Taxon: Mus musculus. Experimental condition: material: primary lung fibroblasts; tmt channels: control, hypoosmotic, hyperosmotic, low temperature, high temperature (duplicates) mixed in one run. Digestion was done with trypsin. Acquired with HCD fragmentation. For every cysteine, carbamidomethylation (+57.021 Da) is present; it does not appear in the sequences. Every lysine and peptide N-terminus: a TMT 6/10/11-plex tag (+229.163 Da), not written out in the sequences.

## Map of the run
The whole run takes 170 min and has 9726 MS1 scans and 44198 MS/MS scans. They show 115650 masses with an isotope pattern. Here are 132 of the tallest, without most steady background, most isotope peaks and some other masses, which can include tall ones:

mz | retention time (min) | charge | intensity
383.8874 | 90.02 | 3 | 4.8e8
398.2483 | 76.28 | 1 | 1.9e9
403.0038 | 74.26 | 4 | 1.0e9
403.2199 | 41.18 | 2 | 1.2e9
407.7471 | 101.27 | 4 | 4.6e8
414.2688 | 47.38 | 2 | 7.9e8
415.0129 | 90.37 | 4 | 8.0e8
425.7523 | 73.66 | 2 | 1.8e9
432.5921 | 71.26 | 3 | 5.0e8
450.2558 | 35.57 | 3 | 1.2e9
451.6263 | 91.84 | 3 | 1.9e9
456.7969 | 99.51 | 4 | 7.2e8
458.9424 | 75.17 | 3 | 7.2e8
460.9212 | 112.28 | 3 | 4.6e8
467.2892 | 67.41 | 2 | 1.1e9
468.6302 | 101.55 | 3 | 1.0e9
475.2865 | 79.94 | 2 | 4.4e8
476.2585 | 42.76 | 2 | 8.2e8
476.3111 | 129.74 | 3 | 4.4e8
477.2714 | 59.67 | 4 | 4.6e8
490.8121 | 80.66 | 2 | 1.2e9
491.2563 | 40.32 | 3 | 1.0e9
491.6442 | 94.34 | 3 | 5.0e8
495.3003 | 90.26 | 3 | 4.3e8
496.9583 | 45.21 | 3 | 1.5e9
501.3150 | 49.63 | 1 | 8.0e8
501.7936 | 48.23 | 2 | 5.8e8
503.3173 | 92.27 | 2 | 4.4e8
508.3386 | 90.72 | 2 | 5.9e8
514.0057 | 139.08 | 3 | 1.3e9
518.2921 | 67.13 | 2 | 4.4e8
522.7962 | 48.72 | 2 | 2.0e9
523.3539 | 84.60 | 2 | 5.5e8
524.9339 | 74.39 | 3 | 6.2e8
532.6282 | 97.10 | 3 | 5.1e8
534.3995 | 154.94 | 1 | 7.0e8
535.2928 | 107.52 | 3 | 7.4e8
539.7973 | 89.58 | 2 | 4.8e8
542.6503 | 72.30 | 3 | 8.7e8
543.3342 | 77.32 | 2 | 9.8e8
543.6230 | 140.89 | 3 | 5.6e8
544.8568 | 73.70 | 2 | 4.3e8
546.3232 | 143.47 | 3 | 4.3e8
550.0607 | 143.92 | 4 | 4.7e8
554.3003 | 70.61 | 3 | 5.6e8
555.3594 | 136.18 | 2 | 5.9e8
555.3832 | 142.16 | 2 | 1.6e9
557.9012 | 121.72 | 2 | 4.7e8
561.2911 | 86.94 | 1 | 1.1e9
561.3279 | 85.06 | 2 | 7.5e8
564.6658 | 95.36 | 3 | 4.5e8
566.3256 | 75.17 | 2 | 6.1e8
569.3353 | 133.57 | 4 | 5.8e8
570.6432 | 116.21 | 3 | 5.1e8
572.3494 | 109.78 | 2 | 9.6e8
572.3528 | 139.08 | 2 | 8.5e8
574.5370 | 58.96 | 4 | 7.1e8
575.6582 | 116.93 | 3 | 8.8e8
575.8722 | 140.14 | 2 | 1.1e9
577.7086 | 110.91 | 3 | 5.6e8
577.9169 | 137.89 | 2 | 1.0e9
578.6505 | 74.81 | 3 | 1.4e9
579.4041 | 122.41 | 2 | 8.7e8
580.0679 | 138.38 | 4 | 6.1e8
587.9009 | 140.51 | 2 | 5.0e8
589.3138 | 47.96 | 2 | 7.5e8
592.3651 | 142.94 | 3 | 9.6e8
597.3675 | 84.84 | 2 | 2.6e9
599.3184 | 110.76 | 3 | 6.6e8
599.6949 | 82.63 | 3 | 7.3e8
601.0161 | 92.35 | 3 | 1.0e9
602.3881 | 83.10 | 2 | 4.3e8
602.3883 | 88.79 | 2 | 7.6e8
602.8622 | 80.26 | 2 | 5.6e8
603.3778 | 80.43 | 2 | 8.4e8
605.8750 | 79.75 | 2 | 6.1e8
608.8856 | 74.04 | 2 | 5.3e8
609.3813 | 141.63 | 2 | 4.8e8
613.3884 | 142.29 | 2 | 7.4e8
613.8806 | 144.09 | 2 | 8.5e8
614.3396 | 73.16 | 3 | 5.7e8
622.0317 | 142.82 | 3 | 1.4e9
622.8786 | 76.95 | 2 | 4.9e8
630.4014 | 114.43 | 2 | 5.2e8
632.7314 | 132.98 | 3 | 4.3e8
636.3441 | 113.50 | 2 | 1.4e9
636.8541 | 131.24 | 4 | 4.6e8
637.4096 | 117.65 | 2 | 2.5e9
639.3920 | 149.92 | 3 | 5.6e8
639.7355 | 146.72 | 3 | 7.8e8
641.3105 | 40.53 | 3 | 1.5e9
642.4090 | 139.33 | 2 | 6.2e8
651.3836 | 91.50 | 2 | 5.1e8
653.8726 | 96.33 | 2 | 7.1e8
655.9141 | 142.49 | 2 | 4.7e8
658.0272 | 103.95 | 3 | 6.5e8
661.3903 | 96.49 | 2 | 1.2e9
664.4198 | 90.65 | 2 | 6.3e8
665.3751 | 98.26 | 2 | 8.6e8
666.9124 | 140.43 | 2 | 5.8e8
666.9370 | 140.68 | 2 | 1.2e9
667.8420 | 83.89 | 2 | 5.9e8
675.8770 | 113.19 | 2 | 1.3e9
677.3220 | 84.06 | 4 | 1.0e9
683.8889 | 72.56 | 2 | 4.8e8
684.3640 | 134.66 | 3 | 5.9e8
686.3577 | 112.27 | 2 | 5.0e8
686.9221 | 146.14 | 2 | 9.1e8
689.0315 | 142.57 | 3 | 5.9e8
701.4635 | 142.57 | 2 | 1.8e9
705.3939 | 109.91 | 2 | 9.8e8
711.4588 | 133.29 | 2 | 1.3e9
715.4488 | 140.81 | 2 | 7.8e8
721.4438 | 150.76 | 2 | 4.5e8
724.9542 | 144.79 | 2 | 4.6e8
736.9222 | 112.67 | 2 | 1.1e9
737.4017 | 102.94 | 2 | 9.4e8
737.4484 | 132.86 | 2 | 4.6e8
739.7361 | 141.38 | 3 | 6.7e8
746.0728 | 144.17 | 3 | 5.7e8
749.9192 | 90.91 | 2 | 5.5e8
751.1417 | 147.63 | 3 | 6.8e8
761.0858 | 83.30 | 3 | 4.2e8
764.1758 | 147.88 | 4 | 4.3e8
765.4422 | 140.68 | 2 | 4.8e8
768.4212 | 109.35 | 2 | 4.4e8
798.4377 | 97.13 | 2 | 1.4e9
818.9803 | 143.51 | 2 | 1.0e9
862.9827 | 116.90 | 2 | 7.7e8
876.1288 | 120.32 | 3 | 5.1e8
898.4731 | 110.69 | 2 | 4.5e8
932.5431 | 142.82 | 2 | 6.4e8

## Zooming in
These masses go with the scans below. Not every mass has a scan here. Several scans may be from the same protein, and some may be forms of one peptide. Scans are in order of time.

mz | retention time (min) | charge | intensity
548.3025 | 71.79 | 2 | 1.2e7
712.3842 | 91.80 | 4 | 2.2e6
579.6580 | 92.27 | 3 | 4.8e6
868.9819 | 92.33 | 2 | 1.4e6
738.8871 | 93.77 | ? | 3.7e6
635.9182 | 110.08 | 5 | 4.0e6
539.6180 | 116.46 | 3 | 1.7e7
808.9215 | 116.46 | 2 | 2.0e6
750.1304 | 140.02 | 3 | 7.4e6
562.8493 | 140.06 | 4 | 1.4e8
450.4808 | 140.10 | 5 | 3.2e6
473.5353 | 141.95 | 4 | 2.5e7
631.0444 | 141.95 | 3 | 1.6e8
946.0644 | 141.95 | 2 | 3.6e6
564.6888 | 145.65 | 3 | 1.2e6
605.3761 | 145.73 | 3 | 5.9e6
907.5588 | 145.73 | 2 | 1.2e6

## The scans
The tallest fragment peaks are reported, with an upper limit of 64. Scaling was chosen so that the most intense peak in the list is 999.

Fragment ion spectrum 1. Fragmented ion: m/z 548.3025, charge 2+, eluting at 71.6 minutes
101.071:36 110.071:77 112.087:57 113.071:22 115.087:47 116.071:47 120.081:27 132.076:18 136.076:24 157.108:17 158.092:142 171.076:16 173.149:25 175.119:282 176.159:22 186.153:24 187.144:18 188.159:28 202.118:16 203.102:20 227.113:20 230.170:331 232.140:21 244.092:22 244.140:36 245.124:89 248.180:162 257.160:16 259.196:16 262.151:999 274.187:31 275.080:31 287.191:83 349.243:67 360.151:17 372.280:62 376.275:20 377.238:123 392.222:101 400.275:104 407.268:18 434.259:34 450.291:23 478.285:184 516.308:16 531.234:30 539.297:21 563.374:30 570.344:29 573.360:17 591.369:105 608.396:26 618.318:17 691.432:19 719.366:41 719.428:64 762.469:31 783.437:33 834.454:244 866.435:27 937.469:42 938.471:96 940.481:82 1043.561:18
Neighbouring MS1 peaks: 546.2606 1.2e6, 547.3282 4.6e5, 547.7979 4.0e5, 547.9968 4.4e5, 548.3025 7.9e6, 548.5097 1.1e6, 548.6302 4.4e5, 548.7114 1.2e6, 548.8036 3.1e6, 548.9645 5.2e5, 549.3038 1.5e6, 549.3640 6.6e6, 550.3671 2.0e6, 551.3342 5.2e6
Peptide: FTLQDSR [99%]
From: Pleckstrin homology domain-containing family B member 2 (Plekhb2, Q9QZC7)
Peak labels: 101.071 = immonium Q, 112.087 = immonium R-NH3, 120.081 = immonium F, 157.108 = y1-H2O, 158.092 = y1-NH3, 175.119 = y1, 230.170 = whole tag, 244.092 = int QD, 244.140 = y2-H2O, 245.124 = y2-NH3, 262.151 = y2, 349.243 = a1, 360.151 = y3-NH3, 377.238 = b1, 450.291 = a2, 478.285 = b2, 539.297 = precursor-H2O++, 563.374 = a3, 573.360 = b3-H2O, 591.369 = b3, 618.318 = y5, 691.432 = a4, 719.366 = y6, 719.428 = b4, 834.454 = b5

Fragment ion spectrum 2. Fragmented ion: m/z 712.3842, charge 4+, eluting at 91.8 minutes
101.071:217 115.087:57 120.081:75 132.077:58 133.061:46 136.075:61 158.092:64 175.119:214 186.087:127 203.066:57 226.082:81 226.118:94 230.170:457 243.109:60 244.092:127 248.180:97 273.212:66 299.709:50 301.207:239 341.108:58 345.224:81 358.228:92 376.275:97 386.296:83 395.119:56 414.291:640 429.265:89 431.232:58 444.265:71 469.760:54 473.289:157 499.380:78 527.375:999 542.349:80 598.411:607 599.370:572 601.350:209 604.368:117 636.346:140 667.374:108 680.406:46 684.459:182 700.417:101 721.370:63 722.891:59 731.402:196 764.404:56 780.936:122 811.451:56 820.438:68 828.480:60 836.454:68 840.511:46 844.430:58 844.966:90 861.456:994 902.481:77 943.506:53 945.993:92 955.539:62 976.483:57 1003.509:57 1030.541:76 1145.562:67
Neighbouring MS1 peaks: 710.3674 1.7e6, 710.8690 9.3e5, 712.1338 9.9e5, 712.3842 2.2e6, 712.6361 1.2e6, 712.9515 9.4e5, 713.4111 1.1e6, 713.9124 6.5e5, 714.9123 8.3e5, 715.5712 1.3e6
Peptide: ALLANQDSDQVQKDPQYQGLR at M+1 [99%]
From: Serine--tRNA ligase, mitochondrial (Sars2, Q9JJL8)
Peak labels: 101.071 = immonium Q, 136.075 = immonium Y, 158.092 = y1-NH3, 175.119 = y1, 186.087 = int AN, 203.066 = int DS, 226.118 = int PQ, 230.170 = whole tag, 243.109 = int NQ, 244.092 = int QD, 273.212 = a1, 301.207 = b1, 345.224 = y3, 386.296 = a2, 414.291 = b2, 431.232 = y7++, 473.289 = int KD, 499.380 = a3, 527.375 = b3, 598.411 = b4, 601.350 = int QKD, 636.346 = y5, 667.374 = y9++, 700.417 = int VQKD, 722.891 = y10-NH3++, 731.402 = y10++, 764.404 = y6, 780.936 = y11++, 836.454 = y12-NH3++, 840.511 = b6, 844.430 = y7-NH3, 844.966 = y12++, 861.456 = y7, 902.481 = y13++, 945.993 = y14++, 955.539 = b7, 976.483 = y8, 1003.509 = y15++

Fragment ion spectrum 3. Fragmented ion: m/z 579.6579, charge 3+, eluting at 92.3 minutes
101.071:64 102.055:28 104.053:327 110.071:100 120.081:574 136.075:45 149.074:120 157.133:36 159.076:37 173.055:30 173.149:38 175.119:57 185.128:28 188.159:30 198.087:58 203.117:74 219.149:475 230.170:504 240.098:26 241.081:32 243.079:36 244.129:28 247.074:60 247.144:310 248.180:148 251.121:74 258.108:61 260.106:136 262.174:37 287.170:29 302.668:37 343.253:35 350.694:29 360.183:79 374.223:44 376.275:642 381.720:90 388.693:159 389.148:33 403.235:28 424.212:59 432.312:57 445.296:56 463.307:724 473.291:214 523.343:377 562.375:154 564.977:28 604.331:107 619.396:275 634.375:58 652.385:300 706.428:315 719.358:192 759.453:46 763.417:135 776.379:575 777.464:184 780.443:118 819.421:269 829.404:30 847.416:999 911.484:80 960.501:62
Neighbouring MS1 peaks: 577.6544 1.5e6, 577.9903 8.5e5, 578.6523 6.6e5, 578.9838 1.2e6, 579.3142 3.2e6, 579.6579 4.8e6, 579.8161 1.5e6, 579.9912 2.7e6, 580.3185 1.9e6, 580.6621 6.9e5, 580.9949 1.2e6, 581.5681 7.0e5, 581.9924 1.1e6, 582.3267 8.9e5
Peptide: GSVMDGAIASGVSK [99%]
From: WD repeat-containing protein 20 (Wdr20, Q3UWE6)
Peak labels: 104.053 = immonium M, 157.133 = int AI-CO, 159.076 = int AS, 173.055 = int DG, 185.128 = int AI, 230.170 = whole tag, 244.129 = int SGV, 247.074 = int MD, 374.223 = b2, 376.275 = y1, 445.296 = a3, 463.307 = y2, 473.291 = b3, 562.375 = y3, 604.331 = b4, 619.396 = y4, 706.428 = y5, 719.358 = b5, 759.453 = y6-H2O, 776.379 = b6, 777.464 = y6, 819.421 = a7, 829.404 = b7-H2O, 847.416 = b7, 960.501 = b8

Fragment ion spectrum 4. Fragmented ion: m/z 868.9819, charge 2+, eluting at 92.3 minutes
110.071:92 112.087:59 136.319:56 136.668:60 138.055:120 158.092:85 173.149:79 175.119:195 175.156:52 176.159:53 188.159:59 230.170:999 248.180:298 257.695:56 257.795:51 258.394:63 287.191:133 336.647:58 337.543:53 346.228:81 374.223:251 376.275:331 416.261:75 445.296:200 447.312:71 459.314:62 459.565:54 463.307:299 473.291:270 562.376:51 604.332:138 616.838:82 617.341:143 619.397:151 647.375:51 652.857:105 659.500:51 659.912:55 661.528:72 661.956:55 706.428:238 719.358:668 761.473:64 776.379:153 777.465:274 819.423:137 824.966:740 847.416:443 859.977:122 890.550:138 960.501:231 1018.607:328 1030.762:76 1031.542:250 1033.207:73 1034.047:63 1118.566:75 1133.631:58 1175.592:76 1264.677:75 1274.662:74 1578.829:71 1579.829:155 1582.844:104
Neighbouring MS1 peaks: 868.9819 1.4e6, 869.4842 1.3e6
Same neutral mass as scan 3, in a different charge state and at about the same time. Shared peaks include that scan's b7, b8, y1, y2, y3, y4, y5 and y6.
Peptide: GSVMDGAIASGVSK [99%]
From: WD repeat-containing protein 20 (Wdr20, Q3UWE6)
Peak labels: 230.170 = whole tag, 287.191 = b1, 346.228 = a2, 374.223 = b2, 376.275 = y1, 445.296 = a3, 463.307 = y2, 473.291 = b3, 562.376 = y3, 604.332 = b4, 619.397 = y4, 706.428 = y5, 719.358 = b5, 776.379 = b6, 777.465 = y6, 819.423 = a7, 847.416 = b7, 859.977 = precursor-H2O++, 890.550 = y7, 960.501 = b8, 1018.607 = y9, 1031.542 = b9, 1118.566 = b10, 1133.631 = y10, 1175.592 = b11, 1264.677 = y11, 1274.662 = b12

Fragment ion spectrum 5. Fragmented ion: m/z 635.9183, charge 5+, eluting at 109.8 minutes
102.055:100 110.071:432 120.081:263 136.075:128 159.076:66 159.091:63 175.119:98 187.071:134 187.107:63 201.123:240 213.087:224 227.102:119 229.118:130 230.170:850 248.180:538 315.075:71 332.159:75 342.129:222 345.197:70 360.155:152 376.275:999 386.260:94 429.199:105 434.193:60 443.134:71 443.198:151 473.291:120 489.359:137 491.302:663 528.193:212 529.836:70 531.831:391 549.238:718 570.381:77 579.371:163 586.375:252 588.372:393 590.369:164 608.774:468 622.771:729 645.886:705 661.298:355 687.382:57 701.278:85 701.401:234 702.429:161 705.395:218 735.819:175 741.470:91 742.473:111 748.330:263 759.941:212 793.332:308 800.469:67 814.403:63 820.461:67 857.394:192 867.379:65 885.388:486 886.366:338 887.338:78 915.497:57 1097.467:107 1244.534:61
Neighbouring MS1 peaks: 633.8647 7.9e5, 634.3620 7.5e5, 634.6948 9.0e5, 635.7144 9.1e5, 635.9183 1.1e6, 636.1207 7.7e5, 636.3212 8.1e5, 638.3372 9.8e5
Peptide: DGSGDSHPDFPEDADIDLKDVDK at M+1 [99%]
From: Peptidyl-prolyl cis-trans isomerase D (Ppid, Q9CR16)
Peak labels: 102.055 = immonium E, 110.071 = immonium H, 120.081 = immonium F, 159.076 = int DA-CO, 187.071 = int DA, 201.123 = int DI-CO, 213.087 = int PD, 227.102 = int PE, 229.118 = int DI, 230.170 = whole tag, 342.129 = int PED, 345.197 = b1, 360.155 = int PDF, 376.275 = y1, 434.193 = b7-H2O++, 443.198 = b7++, 473.291 = y2-H2O, 491.302 = y2, 528.193 = int PEDAD, 531.831 = y5++, 549.238 = b9++, 579.371 = y6-H2O++, 586.375 = int DLK, 588.372 = y6++, 590.369 = y3, 622.771 = b10++, 645.886 = y7++, 661.298 = b5, 687.382 = y4-H2O, 701.278 = int PDFPED, 701.401 = int DLKD, 702.429 = y8++, 705.395 = y4, 735.819 = b12++, 748.330 = b6, 759.941 = y9++, 793.332 = b13++, 857.394 = a7, 867.379 = b7-H2O, 885.388 = b7, 886.366 = b15++, 1097.467 = b9, 1244.534 = b10

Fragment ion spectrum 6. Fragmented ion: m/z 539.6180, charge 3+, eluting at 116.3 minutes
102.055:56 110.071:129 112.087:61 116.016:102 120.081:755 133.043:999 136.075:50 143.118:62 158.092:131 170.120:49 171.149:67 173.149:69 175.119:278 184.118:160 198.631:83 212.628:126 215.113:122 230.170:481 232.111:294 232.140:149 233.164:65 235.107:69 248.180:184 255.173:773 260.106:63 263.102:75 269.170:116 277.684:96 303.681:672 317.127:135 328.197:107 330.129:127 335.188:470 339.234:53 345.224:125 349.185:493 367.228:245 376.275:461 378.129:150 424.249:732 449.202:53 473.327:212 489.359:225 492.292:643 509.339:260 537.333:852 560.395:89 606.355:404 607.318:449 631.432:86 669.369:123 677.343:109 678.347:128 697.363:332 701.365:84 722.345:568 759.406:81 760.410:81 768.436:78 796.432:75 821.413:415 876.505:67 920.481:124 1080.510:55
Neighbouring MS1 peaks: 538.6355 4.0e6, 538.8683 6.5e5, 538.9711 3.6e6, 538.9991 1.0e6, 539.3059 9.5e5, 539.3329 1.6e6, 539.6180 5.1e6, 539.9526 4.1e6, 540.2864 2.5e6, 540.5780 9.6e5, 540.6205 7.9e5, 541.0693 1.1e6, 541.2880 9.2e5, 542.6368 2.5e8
Peptide: HGICVVDDFLGR [99%]
From: Egl nine homolog 1 (Egln1, Q91YE3)
Peak labels: 110.071 = immonium H, 112.087 = immonium R-NH3, 120.081 = immonium F, 133.043 = immonium C(cam), 158.092 = y1-NH3, 175.119 = y1, 184.118 = b1++, 212.628 = b2++, 215.113 = y2-NH3, 230.170 = whole tag, 232.111 = int CV-CO, 232.140 = y2, 235.107 = int DF-CO, 260.106 = int CV, 263.102 = int DF, 269.170 = b3++, 328.197 = y3-NH3, 330.129 = int VDD, 339.234 = a1, 345.224 = y3, 349.185 = b4++, 367.228 = b1, 378.129 = int DDF, 424.249 = b2, 492.292 = y4, 509.339 = a3, 537.333 = b3, 607.318 = y5, 669.369 = a4, 697.363 = b4, 722.345 = y6, 768.436 = a5, 796.432 = b5, 821.413 = y7, 920.481 = y8, 1080.510 = y9

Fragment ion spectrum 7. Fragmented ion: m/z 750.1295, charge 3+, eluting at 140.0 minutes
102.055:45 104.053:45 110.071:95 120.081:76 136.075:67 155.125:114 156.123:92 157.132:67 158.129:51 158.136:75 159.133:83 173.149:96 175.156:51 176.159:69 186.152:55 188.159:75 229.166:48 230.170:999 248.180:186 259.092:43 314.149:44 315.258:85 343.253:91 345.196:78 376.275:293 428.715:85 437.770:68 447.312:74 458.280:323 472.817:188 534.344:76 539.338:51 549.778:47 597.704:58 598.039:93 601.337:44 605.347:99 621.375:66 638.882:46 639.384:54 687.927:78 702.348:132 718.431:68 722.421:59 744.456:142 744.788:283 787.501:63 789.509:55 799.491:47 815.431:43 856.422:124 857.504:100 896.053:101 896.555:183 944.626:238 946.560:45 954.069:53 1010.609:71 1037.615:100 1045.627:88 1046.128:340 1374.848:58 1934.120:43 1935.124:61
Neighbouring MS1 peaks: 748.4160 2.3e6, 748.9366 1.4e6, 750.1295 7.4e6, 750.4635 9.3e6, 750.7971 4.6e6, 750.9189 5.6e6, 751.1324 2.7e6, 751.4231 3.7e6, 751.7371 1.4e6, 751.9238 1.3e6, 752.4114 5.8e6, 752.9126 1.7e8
Peptide: LDFLRPFSVPNKK [99%]
From: Proteasome subunit beta type-7 (Psmb7, P70195)
Peak labels: 120.081 = immonium F, 230.170 = whole tag, 315.258 = a1, 343.253 = b1, 376.275 = y1, 437.770 = b5++, 458.280 = b2, 472.817 = y4++, 597.704 = y11+++, 598.039 = y11+++ isotope, 605.347 = b3, 687.927 = y8++, 718.431 = b4, 744.456 = precursor-NH3+++, 744.788 = precursor-NH3+++ isotope, 857.504 = b5-NH3, 896.053 = y11++, 896.555 = y11++ isotope, 944.626 = y4, 1374.848 = y8

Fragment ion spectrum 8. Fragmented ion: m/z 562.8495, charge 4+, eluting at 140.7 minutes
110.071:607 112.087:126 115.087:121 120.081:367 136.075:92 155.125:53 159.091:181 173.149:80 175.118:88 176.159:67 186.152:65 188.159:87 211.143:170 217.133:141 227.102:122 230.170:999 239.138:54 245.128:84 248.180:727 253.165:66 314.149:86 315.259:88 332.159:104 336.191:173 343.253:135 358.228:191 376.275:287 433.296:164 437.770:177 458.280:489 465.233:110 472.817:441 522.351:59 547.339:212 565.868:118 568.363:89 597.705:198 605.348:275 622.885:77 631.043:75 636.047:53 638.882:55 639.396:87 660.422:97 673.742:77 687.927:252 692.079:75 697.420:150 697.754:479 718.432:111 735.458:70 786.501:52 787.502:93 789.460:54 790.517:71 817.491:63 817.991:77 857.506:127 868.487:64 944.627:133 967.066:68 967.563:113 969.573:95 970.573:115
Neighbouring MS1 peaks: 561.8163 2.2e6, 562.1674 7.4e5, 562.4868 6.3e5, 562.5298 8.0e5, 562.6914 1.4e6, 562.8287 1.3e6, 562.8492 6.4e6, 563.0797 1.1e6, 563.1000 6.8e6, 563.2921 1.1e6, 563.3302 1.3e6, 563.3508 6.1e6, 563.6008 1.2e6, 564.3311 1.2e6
The same neutral mass as scan 7, in a different charge state. Recurring here: scan 7's b3, b4, b5++, y1, y4, y4++, y8++ and y11+++.
Peptide: LDFLRPFSVPNKK [99%]
From: Proteasome subunit beta type-7 (Psmb7, P70195)
Peak labels: 112.087 = immonium R-NH3, 120.081 = immonium F, 230.170 = whole tag, 314.149 = int PFS-H2O, 315.259 = a1, 332.159 = int PFS, 343.253 = b1, 376.275 = y1, 437.770 = b5++, 458.280 = b2, 472.817 = y4++, 522.351 = y5++, 565.868 = y6++, 597.705 = y11+++, 605.348 = b3, 636.047 = y12+++, 639.396 = y7++, 687.927 = y8++, 718.432 = b4, 857.506 = b5-NH3, 944.627 = y4

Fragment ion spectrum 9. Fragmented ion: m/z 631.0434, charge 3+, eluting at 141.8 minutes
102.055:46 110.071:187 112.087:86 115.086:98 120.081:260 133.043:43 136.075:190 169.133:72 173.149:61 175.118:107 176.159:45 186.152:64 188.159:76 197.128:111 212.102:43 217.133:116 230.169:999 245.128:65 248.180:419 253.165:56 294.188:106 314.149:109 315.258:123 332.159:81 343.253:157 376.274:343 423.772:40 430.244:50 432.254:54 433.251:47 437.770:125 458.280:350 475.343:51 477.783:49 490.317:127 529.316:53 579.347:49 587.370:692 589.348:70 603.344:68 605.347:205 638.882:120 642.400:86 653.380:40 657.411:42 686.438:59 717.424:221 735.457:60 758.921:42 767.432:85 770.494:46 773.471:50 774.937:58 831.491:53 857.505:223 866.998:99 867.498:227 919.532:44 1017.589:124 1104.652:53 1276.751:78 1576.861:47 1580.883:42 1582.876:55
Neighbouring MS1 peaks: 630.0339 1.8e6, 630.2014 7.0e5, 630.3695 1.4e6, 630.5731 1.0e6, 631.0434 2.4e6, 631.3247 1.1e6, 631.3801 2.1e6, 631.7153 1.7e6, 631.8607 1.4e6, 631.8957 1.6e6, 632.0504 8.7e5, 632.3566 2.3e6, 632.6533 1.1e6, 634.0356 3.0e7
Compared with scan 7, this peptide measures about 357.26 Da lighter. The peaks in common include scan 7's b1, b2, b3, b5++ and y1. Shifted by that mass, divided by the ion's charge: scan 7's y4 to 587.370 (y3 here), y4++ to 294.188 (y3++ here), y8 to 1017.589 (y7 here), y11++ to 717.424 (y10++ here).
Peptide: LDFLRPFSVPNK [99%]
From: Proteasome subunit beta type-7 (Psmb7, P70195)
Peak labels: 112.087 = immonium R-NH3, 120.081 = immonium F, 169.133 = int VP-CO, 197.128 = int VP, 212.102 = int PN, 217.133 = int PF-CO, 230.169 = whole tag, 245.128 = int PF, 294.188 = y3++, 314.149 = int PFS-H2O, 315.258 = a1, 332.159 = int PFS, 343.253 = b1, 376.274 = y1, 437.770 = b5++, 458.280 = b2, 477.783 = b6-NH3++, 490.317 = y2, 587.370 = y3, 603.344 = b8++, 605.347 = b3, 686.438 = y4, 717.424 = y10++, 773.471 = y5, 774.937 = y11++, 857.505 = b5-NH3, 1017.589 = y7

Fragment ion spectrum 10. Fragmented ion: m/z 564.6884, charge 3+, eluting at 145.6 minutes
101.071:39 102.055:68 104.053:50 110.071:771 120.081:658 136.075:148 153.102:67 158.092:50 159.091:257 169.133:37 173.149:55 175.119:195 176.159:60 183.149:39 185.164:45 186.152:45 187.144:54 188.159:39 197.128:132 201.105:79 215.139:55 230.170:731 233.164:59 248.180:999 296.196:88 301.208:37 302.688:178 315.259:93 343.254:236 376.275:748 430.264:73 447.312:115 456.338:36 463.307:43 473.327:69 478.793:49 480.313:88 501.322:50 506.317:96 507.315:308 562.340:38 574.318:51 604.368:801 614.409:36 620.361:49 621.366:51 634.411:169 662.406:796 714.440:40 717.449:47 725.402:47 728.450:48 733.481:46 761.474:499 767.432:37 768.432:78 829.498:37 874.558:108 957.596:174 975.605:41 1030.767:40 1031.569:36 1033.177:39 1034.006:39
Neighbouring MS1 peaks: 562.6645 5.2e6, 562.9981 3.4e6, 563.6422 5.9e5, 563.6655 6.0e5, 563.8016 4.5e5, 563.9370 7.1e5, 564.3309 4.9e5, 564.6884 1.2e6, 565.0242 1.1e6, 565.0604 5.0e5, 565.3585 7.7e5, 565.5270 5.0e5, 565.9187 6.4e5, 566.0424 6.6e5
Peptide: LYGVVLTLPMK [99%]
From: Activated CDC42 kinase 1 (Tnk2, O54967)
Peak labels: 104.053 = immonium M, 136.075 = immonium Y, 187.144 = int LT-CO, 197.128 = int LT-H2O, 215.139 = int LT, 230.170 = whole tag, 302.688 = y3++, 315.259 = a1, 343.254 = b1, 376.275 = y1, 506.317 = b2, 507.315 = y2, 604.368 = y3, 634.411 = a4, 662.406 = b4, 717.449 = y4, 733.481 = a5, 761.474 = b5, 874.558 = b6, 957.596 = b7-H2O, 975.605 = b7

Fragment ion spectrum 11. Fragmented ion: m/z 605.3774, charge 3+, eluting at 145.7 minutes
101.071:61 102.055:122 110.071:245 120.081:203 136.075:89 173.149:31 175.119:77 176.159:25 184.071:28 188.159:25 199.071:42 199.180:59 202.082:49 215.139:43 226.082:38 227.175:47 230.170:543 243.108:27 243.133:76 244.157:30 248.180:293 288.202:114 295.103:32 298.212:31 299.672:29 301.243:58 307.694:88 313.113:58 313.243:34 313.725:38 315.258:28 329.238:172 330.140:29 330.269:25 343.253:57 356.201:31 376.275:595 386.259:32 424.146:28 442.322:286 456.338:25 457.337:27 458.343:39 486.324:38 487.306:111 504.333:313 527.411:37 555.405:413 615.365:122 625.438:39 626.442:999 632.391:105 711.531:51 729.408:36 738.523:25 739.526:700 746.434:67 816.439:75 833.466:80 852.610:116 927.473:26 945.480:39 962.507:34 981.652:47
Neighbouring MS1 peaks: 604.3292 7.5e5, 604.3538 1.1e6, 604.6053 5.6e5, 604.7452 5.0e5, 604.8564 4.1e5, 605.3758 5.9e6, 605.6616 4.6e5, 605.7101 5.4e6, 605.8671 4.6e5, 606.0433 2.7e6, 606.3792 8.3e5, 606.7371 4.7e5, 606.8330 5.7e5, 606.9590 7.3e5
Peptide: VLIALLESNQQK [99%]
From: Serine--tRNA ligase, mitochondrial (Sars2, Q9JJL8)
Peak labels: 101.071 = immonium Q, 102.055 = immonium E, 184.071 = int SN-H2O, 199.180 = int LI-CO, 202.082 = int SN, 215.139 = int LE-CO, 227.175 = int LI, 230.170 = whole tag, 243.108 = int NQ, 243.133 = int LE, 244.157 = y2-NH3++, 298.212 = int LIA, 301.243 = a1, 329.238 = b1, 330.140 = int SNQ, 376.275 = y1, 442.322 = b2, 486.324 = y2-H2O, 487.306 = y2-NH3, 504.333 = y2, 527.411 = a3, 555.405 = b3, 615.365 = y3-NH3, 626.442 = b4, 632.391 = y3, 711.531 = a5, 729.408 = y4-NH3, 739.526 = b5, 746.434 = y4, 816.439 = y5-NH3, 833.466 = y5, 852.610 = b6, 945.480 = y6-NH3, 962.507 = y6, 981.652 = b7

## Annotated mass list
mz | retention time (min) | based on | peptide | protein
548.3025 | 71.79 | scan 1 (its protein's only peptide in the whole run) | FTLQDSR | Plekhb2 (rests on one peptide)
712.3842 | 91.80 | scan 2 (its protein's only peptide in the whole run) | ALLANQDSDQVQKDPQYQGLR at M+1 | Sars2 (rests on one peptide)
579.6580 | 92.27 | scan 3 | GSVMDGAIASGVSK | Wdr20
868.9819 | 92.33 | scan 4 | GSVMDGAIASGVSK | Wdr20
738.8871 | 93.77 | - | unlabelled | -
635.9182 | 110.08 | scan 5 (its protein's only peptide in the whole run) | DGSGDSHPDFPEDADIDLKDVDK at M+1 | Ppid (rests on one peptide)
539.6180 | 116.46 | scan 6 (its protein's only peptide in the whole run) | HGICVVDDFLGR | Egln1 (rests on one peptide)
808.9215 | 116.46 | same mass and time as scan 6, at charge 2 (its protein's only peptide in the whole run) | HGICVVDDFLGR | Egln1 (rests on one peptide)
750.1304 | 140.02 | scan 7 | LDFLRPFSVPNKK | Psmb7
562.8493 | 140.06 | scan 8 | LDFLRPFSVPNKK | Psmb7
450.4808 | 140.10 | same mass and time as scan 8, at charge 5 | LDFLRPFSVPNKK | Psmb7
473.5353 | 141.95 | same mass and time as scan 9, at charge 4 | LDFLRPFSVPNK | Psmb7
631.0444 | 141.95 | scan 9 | LDFLRPFSVPNK | Psmb7
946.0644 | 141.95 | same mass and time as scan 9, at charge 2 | LDFLRPFSVPNK | Psmb7
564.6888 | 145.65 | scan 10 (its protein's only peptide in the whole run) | LYGVVLTLPMK | Tnk2 (rests on one peptide)
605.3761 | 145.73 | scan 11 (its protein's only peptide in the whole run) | VLIALLESNQQK | Sars2 (rests on one peptide)
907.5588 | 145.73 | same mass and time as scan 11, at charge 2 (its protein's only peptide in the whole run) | VLIALLESNQQK | Sars2 (rests on one peptide)

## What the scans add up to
- Scans 2 and 11: 2 peptides of Serine--tRNA ligase, mitochondrial (Sars2, Q9JJL8). These scans cover residues 119-139 and 460-471 of its 518 residues.
- Scans 7, 8 and 9: 2 peptides of Proteasome subunit beta type-7 (Psmb7, P70195). These scans cover residues 226-238 of its 277 residues.